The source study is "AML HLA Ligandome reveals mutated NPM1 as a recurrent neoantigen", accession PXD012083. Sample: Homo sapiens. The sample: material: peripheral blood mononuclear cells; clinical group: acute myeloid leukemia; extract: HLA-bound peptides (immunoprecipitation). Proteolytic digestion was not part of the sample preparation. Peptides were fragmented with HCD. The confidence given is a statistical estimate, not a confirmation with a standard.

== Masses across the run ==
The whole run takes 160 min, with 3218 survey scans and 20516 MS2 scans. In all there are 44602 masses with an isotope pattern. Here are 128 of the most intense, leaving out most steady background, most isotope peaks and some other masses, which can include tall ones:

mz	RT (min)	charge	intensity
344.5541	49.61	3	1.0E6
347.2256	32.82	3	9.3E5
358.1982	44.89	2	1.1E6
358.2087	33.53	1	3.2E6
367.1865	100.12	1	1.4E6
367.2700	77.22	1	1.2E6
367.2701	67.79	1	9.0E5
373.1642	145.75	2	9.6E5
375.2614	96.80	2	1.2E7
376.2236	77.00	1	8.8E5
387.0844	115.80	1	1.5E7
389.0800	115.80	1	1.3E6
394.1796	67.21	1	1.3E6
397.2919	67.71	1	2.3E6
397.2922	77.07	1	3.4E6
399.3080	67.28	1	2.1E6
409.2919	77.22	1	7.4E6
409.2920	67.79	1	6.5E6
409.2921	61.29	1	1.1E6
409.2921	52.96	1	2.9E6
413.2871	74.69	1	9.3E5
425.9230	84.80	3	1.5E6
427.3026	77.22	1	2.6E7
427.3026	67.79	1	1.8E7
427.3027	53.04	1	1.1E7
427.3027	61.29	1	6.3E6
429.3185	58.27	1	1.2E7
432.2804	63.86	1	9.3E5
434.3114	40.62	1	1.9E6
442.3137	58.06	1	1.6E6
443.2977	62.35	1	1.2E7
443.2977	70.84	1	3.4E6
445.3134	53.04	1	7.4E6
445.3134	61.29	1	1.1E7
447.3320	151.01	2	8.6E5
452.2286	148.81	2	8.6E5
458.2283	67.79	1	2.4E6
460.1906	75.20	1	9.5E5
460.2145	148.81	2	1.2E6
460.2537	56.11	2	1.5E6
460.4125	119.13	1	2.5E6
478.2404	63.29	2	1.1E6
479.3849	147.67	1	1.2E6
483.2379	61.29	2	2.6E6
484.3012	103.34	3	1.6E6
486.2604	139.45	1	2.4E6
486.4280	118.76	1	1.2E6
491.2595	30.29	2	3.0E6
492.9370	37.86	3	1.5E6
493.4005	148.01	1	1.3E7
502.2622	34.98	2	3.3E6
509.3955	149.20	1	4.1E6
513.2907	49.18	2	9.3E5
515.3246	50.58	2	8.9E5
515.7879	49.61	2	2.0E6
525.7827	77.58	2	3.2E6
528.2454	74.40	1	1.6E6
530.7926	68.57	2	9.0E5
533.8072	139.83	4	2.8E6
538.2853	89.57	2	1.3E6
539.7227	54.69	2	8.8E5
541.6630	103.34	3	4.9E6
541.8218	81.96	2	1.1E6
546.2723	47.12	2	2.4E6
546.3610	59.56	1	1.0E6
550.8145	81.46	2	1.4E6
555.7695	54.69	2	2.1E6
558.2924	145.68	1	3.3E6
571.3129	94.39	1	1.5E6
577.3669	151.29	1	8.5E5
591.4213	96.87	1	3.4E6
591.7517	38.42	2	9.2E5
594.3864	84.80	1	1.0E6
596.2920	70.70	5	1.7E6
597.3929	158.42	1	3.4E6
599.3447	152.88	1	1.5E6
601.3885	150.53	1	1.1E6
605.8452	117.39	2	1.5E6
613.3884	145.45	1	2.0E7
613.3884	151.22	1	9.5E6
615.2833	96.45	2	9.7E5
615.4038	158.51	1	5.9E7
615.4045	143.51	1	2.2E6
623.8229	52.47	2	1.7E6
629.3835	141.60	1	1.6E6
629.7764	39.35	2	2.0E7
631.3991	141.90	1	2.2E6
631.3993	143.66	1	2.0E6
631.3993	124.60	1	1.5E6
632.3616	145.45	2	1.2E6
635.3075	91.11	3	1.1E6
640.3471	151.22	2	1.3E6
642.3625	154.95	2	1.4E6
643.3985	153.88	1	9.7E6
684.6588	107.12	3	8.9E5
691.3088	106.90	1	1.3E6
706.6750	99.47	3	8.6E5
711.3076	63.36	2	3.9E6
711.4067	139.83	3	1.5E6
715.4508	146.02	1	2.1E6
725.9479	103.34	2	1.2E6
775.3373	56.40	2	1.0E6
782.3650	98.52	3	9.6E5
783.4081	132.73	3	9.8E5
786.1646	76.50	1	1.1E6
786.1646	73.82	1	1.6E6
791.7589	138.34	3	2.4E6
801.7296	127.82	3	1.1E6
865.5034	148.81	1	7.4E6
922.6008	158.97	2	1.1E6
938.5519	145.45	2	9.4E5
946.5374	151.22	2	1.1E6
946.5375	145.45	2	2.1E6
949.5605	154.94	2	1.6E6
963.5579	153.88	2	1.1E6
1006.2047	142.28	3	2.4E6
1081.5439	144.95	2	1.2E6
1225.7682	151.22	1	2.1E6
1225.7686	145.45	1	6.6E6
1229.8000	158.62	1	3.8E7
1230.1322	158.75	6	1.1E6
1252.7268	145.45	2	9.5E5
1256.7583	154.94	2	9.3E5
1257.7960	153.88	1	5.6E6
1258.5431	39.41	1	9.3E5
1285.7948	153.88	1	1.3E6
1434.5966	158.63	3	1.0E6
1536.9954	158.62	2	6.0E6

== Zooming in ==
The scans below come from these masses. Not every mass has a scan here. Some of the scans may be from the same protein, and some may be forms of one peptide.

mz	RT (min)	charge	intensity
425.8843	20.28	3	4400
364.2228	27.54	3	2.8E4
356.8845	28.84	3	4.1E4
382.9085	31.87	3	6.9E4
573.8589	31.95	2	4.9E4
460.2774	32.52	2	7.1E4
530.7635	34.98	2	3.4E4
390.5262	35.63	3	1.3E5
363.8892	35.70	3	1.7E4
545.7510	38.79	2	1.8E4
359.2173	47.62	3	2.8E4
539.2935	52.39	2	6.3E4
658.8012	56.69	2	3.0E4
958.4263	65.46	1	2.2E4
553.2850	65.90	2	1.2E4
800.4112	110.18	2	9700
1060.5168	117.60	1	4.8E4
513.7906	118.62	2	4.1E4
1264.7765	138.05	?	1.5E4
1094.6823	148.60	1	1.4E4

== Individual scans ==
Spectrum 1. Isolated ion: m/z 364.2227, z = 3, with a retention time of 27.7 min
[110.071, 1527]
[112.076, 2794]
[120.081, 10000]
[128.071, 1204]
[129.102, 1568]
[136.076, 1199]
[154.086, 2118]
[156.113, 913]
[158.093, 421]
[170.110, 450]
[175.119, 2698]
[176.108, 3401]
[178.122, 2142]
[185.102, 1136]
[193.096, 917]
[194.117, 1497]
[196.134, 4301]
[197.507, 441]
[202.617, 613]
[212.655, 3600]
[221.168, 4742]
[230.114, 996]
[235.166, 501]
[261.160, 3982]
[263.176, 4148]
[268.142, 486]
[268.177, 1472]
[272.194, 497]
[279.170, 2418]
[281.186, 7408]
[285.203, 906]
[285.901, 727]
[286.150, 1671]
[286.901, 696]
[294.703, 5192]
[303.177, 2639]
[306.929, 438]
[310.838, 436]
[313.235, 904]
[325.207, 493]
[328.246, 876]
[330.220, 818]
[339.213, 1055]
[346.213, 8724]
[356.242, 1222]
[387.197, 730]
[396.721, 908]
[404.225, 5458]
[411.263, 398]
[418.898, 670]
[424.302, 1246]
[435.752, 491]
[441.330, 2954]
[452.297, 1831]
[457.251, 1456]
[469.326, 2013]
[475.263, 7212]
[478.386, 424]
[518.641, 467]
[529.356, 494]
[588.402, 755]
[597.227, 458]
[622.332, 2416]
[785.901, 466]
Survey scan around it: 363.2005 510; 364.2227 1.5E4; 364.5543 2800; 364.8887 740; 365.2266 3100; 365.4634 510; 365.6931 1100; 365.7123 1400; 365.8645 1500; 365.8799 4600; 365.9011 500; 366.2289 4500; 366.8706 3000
Proposed sequence: KRAIFATQR (0.99)
Labelled peaks:
imm(F) 120.081
y1-NH3 158.093
b3-NH3^2 170.110
y1 175.119
y3^2 202.617
b4^2 235.166
b2-NH3 268.177
b2 285.203
y2-NH3 286.150
y2 303.177
a3 328.246
b3-NH3 339.213
b3 356.242
y3-NH3 387.197
y3 404.225
a4 441.330
b4-NH3 452.297
y4-H2O 457.251
b4 469.326
y4 475.263
y5 622.332

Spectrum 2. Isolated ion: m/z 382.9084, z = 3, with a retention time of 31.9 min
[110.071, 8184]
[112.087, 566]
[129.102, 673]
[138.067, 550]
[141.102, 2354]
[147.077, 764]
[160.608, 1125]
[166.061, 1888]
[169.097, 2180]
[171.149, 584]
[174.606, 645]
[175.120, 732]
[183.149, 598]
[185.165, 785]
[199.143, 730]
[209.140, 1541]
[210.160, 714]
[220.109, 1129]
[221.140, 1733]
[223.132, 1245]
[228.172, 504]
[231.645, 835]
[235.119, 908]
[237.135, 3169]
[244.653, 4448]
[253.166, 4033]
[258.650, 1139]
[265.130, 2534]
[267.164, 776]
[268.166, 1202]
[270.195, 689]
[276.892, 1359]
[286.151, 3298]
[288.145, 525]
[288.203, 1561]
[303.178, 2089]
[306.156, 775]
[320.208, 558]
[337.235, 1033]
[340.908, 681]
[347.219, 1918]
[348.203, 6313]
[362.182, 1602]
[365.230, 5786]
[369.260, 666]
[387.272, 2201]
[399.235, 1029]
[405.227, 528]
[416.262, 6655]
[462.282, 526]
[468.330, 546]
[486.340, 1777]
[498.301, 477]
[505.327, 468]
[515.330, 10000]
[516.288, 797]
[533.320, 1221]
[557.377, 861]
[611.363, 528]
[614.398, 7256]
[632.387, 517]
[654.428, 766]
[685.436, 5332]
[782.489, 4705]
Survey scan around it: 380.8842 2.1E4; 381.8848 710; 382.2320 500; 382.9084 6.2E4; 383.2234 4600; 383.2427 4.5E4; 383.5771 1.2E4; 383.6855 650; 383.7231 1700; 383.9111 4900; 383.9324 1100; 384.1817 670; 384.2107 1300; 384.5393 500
Proposed sequence: KVHPAVVIRQ (0.99)
Labelled peaks:
imm(H) 110.071
imm(R-NH3) 112.087
PA-CO internal 141.102
y1 147.077
PA internal 169.097
VV-CO internal 171.149
b3-NH3^2 174.606
VV internal 199.143
VH-CO internal 209.140
b2-H2O 210.160
b4-NH3^2 223.132
b2 228.172
b4^2 231.645
HP internal 235.119
VH internal 237.135
b5-NH3^2 258.650
b5^2 267.164
PAV internal 268.166
IR internal 270.195
y2-NH3 286.151
y2 303.178
HPA internal 306.156
a3 337.235
b3-H2O 347.219
b3-NH3 348.203
b3 365.230
VIR internal 369.260
y3-NH3 399.235
VHPA internal 405.227
y3 416.262
b4 462.282
VVIR internal 468.330
y4-NH3 498.301
a5 505.327
y4 515.330
b5-NH3 516.288
b5 533.320
y5 614.398
b6 632.387
y6 685.436
y7 782.489

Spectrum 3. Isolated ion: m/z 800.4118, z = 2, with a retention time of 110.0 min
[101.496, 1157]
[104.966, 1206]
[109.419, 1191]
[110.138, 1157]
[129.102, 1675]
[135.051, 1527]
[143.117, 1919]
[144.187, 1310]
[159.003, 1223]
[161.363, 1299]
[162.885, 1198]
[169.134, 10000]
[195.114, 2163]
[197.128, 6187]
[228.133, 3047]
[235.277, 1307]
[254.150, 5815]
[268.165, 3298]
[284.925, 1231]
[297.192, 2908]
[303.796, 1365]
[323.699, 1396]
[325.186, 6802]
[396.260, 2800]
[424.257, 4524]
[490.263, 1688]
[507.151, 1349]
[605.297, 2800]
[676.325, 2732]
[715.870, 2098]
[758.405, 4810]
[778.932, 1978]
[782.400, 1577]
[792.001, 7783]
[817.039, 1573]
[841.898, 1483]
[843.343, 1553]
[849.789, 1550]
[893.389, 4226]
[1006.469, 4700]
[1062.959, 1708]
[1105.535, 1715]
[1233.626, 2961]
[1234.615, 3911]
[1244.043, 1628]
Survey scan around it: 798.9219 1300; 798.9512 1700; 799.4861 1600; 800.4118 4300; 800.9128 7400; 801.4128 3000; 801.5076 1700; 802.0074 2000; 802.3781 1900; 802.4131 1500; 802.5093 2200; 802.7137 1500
Proposed sequence: GLPVGAVINCADNTGAK (0.99)
Labelled peaks:
y1-H2O 129.102
a2 143.117
VGA internal 228.133
PVG internal 254.150
b3 268.165
PVGA internal 325.186
a5 396.260
b5 424.257
y5 490.263
y6 605.297
y7 676.325
y9 893.389
y10 1006.469
y11 1105.535

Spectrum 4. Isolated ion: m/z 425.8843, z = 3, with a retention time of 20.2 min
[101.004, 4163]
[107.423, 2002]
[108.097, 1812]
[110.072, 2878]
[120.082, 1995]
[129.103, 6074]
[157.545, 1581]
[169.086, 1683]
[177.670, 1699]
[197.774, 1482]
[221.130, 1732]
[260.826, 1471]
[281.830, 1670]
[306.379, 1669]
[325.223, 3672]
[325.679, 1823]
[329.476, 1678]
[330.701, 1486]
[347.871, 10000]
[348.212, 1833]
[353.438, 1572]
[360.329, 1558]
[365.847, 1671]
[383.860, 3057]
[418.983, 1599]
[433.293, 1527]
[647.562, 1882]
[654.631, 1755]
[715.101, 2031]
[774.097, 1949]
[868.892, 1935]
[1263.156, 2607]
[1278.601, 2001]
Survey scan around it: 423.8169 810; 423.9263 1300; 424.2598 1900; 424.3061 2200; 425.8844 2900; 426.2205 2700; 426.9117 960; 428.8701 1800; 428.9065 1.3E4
Proposed sequence: unassigned

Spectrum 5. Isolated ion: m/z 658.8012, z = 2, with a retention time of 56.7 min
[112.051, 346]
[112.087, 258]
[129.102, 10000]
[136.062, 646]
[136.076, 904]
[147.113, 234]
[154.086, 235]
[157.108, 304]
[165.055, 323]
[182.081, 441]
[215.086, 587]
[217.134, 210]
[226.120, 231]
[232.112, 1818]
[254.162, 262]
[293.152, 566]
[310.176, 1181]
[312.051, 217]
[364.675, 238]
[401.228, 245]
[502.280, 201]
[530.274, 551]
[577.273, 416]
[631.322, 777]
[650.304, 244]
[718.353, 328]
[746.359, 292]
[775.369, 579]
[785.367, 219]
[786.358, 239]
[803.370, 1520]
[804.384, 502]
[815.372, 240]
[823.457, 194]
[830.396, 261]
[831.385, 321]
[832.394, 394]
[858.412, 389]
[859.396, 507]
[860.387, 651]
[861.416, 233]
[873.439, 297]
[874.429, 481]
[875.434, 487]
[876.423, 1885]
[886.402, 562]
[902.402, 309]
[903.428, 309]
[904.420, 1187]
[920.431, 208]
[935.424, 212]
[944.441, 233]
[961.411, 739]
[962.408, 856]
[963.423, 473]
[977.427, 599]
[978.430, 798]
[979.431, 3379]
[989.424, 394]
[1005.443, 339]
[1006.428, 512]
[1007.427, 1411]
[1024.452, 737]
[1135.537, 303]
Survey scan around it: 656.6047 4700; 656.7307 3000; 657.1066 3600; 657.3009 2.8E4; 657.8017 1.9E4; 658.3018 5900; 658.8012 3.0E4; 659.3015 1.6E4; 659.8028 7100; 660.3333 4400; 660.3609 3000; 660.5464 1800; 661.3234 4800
Proposed sequence: RPFEESGTCKY (0.99)
Labelled peaks:
imm(R-NH3) 112.087
imm(Y) 136.076
y1 182.081
b2 254.162
y2-NH3 293.152
y2 310.176
b6-H2O^2 364.675
b3 401.228
a4 502.280
b4 530.274
b7-H2O 785.367
b7 803.370
a8 876.423
b8-H2O 886.402
b8 904.420
a9 979.431
b9-H2O 989.424
b9 1007.427

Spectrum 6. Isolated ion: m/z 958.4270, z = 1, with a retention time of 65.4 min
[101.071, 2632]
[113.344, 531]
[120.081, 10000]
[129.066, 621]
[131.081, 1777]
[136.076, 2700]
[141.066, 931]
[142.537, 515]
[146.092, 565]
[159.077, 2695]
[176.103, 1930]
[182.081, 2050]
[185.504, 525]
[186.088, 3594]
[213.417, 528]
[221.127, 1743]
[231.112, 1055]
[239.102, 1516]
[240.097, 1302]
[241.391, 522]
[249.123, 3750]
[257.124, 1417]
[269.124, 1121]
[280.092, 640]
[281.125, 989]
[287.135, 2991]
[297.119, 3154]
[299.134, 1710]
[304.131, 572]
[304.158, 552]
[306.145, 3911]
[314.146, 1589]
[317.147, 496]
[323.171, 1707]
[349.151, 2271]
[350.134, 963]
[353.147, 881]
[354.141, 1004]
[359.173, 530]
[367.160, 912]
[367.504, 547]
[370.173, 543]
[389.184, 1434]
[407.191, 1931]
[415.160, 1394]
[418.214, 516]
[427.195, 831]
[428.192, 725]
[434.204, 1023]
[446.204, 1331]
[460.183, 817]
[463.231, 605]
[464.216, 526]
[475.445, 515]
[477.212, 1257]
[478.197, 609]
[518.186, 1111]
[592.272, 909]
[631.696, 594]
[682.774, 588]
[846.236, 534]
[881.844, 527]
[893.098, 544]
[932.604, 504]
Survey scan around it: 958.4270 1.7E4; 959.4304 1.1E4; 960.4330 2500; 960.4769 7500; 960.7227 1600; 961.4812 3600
Proposed sequence: SAFTGQQGY (0.99)
Labelled peaks:
imm(Q) 101.071
imm(F) 120.081
a2 131.081
imm(Y) 136.076
b2 159.077
y1 182.081
y2 239.102
TGQ-H2O internal 269.124
TGQ internal 287.135
b3 306.145
GQQ internal 314.146
y3-H2O 349.151
y3 367.160
b4-H2O 389.184
b4 407.191
FTGQ internal 434.204
b5-H2O 446.204
b5 464.216
y4-H2O 477.212
y4-NH3 478.197
b6 592.272

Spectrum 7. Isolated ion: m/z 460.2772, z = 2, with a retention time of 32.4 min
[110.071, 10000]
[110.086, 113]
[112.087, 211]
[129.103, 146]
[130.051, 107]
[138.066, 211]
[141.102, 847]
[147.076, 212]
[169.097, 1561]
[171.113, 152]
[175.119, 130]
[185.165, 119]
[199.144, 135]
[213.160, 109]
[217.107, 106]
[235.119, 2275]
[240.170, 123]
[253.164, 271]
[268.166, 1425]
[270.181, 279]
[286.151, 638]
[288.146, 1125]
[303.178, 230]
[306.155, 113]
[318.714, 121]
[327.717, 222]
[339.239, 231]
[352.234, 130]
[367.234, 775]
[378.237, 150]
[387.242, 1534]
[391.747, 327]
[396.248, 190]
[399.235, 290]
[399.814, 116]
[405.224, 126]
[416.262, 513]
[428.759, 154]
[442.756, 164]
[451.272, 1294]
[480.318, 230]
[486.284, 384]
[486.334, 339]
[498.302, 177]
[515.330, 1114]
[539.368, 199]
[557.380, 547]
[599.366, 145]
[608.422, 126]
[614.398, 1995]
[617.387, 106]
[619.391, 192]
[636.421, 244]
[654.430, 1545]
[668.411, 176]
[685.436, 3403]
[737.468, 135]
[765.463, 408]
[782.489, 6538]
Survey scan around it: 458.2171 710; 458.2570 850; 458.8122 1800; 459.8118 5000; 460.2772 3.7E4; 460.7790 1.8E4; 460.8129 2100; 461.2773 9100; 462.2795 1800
Against scan 2, the neutral mass is about 227.16 Da lighter. The peaks in common include scan 2's y1, y2, y3, y4, y5, y6 and y7. Shifted by that mass: scan 2's b4 to 235.119 (b2 here), b5 to 306.155 (b3 here), b6 to 405.224 (b4 here).
Proposed sequence: HPAVVIRQ (0.99)
Labelled peaks:
imm(H) 110.071
imm(R-NH3) 112.087
y1-NH3 130.051
PA-CO internal 141.102
y1 147.076
PA internal 169.097
AV internal 171.113
VI-CO internal 185.165
VV internal 199.144
VI internal 213.160
b2-H2O 217.107
b2 235.119
PAV internal 268.166
AVV internal 270.181
y2-NH3 286.151
b3-H2O 288.146
y2 303.178
b3 306.155
PAVV internal 367.234
b7-H2O^2 378.237
b7^2 387.242
y7^2 391.747
y3-NH3 399.235
b4 405.224
y3 416.262
p-H2O^2 451.272
PAVVI internal 480.318
b5-H2O 486.284
y4-NH3 498.302
y4 515.330
b6-H2O 599.366
y5 614.398
PAVVIR internal 636.421
y6-NH3 668.411
y6 685.436
y7-NH3 765.463
y7 782.489

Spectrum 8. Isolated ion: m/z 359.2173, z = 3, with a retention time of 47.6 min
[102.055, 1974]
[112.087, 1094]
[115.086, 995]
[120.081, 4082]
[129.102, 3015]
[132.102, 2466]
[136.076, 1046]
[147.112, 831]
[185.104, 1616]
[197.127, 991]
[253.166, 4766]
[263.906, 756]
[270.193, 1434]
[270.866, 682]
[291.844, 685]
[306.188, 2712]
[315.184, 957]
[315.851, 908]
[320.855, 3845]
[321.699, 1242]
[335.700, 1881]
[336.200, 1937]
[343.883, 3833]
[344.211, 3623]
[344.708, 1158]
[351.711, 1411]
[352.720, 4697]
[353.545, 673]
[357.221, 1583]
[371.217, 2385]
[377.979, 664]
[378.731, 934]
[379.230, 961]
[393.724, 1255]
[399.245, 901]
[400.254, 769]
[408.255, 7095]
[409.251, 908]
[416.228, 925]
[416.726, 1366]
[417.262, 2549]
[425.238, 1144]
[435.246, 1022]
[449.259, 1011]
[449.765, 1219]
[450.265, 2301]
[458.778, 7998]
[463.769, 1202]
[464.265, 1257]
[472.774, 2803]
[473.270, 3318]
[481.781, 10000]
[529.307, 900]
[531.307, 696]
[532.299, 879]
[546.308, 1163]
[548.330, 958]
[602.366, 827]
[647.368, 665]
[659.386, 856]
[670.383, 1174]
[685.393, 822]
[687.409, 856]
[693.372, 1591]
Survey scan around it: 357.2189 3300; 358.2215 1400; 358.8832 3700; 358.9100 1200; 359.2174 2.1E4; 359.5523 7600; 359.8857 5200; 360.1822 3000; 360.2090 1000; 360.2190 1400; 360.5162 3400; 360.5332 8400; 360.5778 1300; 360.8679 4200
Proposed sequence: IRFGGRKEI (0.99)
Labelled peaks:
imm(E) 102.055
imm(R-NH3) 112.087
imm(F) 120.081
y1 132.102
b2-NH3 253.166
b2 270.193
b6^2 344.211
p-NH3^3 353.545
b3-H2O 399.245
b7^2 408.255
b3 417.262
b8-H2O^2 463.769
b8-NH3^2 464.265
b8^2 472.774
y8-NH3^2 473.270
y8^2 481.781
b5 531.307
y5 602.366
y6 659.386
b6-NH3 670.383
b6 687.409

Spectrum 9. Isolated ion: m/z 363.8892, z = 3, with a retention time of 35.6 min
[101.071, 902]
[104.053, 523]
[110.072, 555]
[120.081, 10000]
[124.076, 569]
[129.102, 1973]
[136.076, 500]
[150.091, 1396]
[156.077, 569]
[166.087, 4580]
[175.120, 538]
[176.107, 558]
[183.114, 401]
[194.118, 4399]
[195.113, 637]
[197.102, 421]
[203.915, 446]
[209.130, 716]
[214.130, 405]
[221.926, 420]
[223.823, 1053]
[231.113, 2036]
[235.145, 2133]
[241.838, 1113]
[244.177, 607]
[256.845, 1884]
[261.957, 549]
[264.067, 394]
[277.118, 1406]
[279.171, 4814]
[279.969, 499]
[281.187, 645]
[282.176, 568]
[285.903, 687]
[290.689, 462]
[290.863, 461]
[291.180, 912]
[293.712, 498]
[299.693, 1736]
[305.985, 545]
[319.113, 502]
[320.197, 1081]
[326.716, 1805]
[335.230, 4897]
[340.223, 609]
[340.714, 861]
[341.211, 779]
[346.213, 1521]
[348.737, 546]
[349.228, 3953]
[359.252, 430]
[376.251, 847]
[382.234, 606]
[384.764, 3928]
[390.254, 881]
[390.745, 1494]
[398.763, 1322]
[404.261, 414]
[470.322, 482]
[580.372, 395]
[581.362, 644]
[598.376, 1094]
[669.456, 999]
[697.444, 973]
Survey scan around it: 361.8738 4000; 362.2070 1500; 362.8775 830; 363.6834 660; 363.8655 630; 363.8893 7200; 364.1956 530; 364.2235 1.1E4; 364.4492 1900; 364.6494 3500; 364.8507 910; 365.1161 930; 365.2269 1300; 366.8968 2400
Proposed sequence: GRKKQVVQF (0.99)
Labelled peaks:
imm(Q) 101.071
imm(F) 120.081
y1 166.087
b2-NH3 197.102
b2 214.130
y2-NH3 277.118
b5-H2O^2 290.689
b5-NH3^2 291.180
b5^2 299.693
b6-H2O^2 340.223
b6-NH3^2 340.714
b6^2 349.228
b7^2 398.763
b4 470.322
b5-H2O 580.372
b5 598.376
a6 669.456
b6 697.444

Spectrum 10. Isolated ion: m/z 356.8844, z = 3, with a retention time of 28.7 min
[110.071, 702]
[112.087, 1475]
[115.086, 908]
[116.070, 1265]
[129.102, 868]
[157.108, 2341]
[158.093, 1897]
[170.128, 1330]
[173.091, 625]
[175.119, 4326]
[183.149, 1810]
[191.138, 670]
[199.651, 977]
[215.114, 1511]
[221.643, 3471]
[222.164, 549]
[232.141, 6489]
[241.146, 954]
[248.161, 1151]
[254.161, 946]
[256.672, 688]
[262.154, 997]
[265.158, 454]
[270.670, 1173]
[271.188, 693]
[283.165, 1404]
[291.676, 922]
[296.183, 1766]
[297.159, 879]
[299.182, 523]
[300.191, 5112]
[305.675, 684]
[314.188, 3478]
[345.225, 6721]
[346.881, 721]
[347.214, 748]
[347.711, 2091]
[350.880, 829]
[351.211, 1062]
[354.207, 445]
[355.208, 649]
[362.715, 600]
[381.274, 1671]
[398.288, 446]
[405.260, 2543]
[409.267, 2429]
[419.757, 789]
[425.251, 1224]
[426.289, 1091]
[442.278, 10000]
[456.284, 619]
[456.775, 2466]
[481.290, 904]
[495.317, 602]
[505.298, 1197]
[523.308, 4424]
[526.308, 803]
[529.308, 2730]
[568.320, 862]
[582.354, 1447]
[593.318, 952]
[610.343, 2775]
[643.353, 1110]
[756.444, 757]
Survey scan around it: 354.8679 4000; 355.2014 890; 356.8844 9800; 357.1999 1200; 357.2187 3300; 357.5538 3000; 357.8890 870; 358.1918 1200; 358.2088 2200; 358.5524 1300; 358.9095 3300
Proposed sequence: RRLNSPIGR (0.99)
Labelled peaks:
imm(R-NH3) 112.087
b2^2 157.108
y1-NH3 158.093
y1 175.119
y2-NH3 215.114
y4^2 221.643
y2 232.141
y5^2 265.158
b4^2 270.670
b2-NH3 296.183
b5-NH3^2 305.675
b5^2 314.188
y3 345.225
p-H2O^3 350.880
p-NH3^3 351.211
b6^2 362.715
b3-NH3 409.267
y4-NH3 425.251
y4 442.278
y8^2 456.775
b4-NH3 523.308
y5 529.308
b5-NH3 610.343
y6 643.353
y7 756.444

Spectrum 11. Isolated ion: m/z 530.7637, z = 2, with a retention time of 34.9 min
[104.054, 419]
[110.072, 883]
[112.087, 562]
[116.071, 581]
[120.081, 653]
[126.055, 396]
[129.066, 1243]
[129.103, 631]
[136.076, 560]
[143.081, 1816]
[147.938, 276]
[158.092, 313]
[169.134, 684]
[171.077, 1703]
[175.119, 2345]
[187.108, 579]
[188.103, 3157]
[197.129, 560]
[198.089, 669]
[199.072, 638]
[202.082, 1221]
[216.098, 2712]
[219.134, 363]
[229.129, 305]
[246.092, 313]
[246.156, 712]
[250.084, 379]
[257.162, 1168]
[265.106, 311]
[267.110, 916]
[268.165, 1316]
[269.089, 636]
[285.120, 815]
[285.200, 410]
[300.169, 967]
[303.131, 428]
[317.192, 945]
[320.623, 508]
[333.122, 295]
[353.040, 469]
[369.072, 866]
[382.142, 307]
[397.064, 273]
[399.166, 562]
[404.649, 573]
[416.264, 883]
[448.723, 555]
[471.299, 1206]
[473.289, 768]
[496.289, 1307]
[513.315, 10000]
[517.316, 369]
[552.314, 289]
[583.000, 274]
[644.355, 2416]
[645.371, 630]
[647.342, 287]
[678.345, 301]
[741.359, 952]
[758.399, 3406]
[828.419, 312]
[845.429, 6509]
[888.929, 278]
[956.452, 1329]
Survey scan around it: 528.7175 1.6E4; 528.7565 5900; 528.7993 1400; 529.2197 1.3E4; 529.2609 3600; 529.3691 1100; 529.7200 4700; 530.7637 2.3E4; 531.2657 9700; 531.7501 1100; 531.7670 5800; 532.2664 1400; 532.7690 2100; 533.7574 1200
Proposed sequence: NTSNMPVAAR (0.99)
Labelled peaks:
imm(M) 104.054
imm(R-NH3) 112.087
AA internal 143.081
y1-NH3 158.092
PV-CO internal 169.134
y1 175.119
a2 188.103
PV internal 197.129
b2-H2O 198.089
b2-NH3 199.072
SN internal 202.082
b2 216.098
y2-NH3 229.129
NM internal 246.092
y2 246.156
y5^2 257.162
PVA internal 268.165
b3-H2O 285.120
y3-NH3 300.169
b3 303.131
y3 317.192
SNM internal 333.122
b4-H2O 399.166
y4 416.264
y5-NH3 496.289
y5 513.315
y6 644.355
y7 758.399
y8 845.429

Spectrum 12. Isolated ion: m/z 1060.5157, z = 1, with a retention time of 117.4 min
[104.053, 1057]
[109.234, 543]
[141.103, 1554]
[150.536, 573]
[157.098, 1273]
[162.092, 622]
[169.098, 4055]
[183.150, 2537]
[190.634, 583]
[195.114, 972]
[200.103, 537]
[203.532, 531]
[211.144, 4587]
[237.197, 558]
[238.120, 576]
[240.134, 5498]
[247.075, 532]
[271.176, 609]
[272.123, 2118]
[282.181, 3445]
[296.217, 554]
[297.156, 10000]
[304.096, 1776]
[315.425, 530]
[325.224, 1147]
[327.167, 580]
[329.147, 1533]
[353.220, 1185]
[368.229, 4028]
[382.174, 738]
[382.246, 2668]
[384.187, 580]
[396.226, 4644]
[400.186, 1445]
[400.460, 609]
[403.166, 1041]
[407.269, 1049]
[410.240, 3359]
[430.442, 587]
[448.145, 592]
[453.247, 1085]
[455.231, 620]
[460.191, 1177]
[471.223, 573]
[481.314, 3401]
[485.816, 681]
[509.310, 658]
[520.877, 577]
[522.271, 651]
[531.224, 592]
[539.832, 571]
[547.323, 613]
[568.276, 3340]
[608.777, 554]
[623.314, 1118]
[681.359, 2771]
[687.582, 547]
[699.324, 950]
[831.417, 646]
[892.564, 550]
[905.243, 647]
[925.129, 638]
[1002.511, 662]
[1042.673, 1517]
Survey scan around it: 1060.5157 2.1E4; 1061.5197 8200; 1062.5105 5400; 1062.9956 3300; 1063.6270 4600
Proposed sequence: LPAAGVGDMVM (0.98)
Labelled peaks:
imm(M) 104.053
a2 183.150
AAG internal 200.103
b2 211.144
PAA internal 240.134
VGD internal 272.123
b3 282.181
PAAG internal 297.156
GDM internal 304.096
a4 325.224
GVGD internal 329.147
b4 353.220
a5 382.246
PAAGV internal 396.226
VGDM internal 403.166
b5 410.240
PAAGVG internal 453.247
a6 481.314
b6 509.310
b8 681.359

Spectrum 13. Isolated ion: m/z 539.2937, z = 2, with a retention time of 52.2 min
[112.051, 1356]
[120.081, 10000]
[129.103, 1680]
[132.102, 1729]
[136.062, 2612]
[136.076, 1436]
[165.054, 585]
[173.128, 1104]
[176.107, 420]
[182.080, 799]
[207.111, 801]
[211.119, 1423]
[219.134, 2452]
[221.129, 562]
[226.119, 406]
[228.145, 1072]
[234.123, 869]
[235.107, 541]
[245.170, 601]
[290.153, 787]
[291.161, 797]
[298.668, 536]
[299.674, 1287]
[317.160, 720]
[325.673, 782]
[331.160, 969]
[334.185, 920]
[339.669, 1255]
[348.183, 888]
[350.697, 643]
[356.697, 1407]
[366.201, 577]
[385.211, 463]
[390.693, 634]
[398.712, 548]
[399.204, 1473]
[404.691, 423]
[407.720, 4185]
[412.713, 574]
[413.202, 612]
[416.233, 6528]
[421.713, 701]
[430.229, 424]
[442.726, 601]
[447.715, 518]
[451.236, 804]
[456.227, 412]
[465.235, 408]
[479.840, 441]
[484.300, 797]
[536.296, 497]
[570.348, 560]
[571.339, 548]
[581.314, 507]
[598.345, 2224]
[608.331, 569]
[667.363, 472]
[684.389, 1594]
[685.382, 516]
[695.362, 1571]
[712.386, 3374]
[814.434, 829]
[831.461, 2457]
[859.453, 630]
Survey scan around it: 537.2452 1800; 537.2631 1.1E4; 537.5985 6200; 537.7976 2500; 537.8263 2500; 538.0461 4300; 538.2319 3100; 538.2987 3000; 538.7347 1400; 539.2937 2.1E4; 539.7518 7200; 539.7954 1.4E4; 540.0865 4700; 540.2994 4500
Proposed sequence: ARKQNNFSL (0.99)
Labelled peaks:
imm(F) 120.081
y1 132.102
FS-CO internal 207.111
b2-NH3 211.119
y2 219.134
b2 228.145
FS internal 235.107
b5-NH3^2 291.161
b5^2 299.674
b6-NH3^2 348.183
b6^2 356.697
y3 366.201
b7-NH3^2 421.713
b7^2 430.229
b8-NH3^2 465.235
b4 484.300
a5 570.348
b5-NH3 581.314
b5 598.345
a6 684.389
b6-NH3 695.362
b6 712.386
a7 831.461
b7 859.453

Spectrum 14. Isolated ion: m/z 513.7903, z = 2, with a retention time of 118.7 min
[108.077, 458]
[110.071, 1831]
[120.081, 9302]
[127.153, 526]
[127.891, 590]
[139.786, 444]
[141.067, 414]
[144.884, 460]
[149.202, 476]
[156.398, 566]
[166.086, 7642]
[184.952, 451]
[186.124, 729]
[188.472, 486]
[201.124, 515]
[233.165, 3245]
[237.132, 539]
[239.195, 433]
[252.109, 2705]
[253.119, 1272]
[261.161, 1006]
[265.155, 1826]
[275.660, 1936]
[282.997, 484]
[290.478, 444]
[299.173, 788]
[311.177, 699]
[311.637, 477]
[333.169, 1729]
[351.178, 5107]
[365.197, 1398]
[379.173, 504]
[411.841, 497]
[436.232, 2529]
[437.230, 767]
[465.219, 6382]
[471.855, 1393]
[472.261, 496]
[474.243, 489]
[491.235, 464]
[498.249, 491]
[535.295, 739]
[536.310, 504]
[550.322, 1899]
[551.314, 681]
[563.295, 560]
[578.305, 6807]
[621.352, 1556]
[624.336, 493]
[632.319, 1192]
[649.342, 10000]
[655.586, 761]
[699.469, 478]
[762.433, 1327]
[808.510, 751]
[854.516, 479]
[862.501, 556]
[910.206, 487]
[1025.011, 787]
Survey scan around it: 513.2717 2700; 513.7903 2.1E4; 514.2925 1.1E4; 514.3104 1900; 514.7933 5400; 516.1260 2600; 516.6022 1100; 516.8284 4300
Proposed sequence: NVHNLAIVF (0.99)
Labelled peaks:
imm(H) 110.071
imm(F) 120.081
y1 166.086
a2 186.124
VH internal 237.132
HN internal 252.109
y2 265.155
NLA internal 299.173
b3-H2O 333.169
b3 351.178
HNLA internal 436.232
b4 465.219
b5 578.305
b6-NH3 632.319
b6 649.342
b7 762.433

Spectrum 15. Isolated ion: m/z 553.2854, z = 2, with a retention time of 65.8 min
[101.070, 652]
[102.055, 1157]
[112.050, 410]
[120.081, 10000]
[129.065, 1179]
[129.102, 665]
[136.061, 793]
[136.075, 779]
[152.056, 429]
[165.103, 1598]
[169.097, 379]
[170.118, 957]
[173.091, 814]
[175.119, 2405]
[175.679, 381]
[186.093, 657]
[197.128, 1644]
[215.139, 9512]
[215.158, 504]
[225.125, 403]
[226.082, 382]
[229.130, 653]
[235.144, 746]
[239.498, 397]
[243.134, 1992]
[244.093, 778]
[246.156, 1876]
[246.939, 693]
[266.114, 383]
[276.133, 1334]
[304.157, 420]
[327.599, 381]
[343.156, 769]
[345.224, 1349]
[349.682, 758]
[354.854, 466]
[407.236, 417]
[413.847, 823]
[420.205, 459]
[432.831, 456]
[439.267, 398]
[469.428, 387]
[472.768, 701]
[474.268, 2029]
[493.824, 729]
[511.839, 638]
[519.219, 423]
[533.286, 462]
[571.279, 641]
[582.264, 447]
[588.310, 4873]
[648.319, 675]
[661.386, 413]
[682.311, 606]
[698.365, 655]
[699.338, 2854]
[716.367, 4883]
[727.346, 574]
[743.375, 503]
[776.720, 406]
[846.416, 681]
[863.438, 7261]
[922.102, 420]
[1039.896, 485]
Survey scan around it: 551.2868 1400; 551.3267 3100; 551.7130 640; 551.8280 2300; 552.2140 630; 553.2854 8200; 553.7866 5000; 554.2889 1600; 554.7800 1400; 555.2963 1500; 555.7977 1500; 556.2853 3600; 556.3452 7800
Proposed sequence: EIFQNEVAR (0.99)
Labelled peaks:
imm(Q) 101.070
a1 102.055
imm(F) 120.081
y1 175.119
a2 215.139
b2-H2O 225.125
NE-H2O internal 226.082
y2-NH3 229.130
b2 243.134
NE internal 244.093
y2 246.156
FQ internal 276.133
y3 345.224
y6-H2O^2 349.682
y4 474.268
FQNE internal 519.219
y5-NH3 571.279
y5 588.310
y6-H2O 698.365
y6-NH3 699.338
y6 716.367
y7-NH3 846.416
y7 863.438

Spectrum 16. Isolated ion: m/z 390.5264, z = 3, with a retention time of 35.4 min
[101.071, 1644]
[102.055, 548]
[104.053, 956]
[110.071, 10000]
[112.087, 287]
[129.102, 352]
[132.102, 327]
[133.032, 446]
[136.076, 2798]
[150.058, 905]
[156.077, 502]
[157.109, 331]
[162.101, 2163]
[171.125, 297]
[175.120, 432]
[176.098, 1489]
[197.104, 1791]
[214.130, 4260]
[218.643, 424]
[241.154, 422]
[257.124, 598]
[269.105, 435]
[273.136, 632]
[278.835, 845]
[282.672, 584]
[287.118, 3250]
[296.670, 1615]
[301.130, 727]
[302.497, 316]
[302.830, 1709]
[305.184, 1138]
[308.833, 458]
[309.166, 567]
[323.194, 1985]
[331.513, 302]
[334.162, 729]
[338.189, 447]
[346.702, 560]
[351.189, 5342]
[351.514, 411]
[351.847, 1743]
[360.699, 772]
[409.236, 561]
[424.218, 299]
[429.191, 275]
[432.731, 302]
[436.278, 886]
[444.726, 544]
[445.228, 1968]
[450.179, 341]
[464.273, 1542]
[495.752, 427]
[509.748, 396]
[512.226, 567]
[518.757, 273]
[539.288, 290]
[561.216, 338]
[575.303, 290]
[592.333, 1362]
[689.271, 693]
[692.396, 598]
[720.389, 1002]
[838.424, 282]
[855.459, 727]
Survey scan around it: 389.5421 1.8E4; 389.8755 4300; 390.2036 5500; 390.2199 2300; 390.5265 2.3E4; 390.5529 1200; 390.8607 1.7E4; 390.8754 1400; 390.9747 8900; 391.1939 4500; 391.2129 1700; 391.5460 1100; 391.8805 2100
Proposed sequence: GRHIQQYHM (0.99)
Labelled peaks:
imm(Q) 101.071
imm(M) 104.053
imm(H) 110.071
imm(R-NH3) 112.087
imm(Y) 136.076
y1 150.058
b3^2 176.098
b2-NH3 197.104
b2 214.130
QQ internal 257.124
y2-H2O 269.105
YH-CO internal 273.136
y2 287.118
b5^2 296.670
YH internal 301.130
a3 323.194
b3-NH3 334.162
b3 351.189
b6^2 360.699
QYH internal 429.191
a4 436.278
y3 450.179
b4 464.273
y4-NH3 561.216
b5-NH3 575.303
b5 592.333
y5-NH3 689.271
a6 692.396
b6 720.389

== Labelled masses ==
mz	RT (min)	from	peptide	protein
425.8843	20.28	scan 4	unlabelled	-
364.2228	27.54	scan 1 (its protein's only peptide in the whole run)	KRAIFATQR	GYS1 (rests on one peptide)
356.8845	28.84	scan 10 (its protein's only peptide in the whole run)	RRLNSPIGR	POLR2B (rests on one peptide)
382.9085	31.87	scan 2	KVHPAVVIRQ	RPL23
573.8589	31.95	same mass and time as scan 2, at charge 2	KVHPAVVIRQ	RPL23
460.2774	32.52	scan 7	HPAVVIRQ	RPL23
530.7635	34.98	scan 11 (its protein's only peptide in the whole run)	NTSNMPVAAR	ATP6V1A (rests on one peptide)
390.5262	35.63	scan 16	GRHIQQYHM	OS9
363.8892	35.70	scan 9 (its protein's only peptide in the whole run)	GRKKQVVQF	CRYZL1 (rests on one peptide)
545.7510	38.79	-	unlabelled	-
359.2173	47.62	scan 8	IRFGGRKEI	SNX29
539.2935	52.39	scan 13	ARKQNNFSL	PRKDC
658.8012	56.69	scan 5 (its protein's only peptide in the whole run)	RPFEESGTCKY	ZFP36L2 (rests on one peptide)
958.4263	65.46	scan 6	SAFTGQQGY	SARAF
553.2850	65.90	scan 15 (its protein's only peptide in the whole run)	EIFQNEVAR	ERP44 (rests on one peptide)
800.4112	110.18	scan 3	GLPVGAVINCADNTGAK	RPL23
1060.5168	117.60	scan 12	LPAAGVGDMVM	RPL23
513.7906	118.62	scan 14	NVHNLAIVF	ARAP1
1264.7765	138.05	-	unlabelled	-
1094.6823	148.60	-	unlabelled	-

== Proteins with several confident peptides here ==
- Scans 2, 3, 7 and 12: 4 peptides of Large ribosomal subunit protein uL14 (RPL23, P62829). These scans cover residues 19-35, 52-62 and 75-84 of its 140 residues.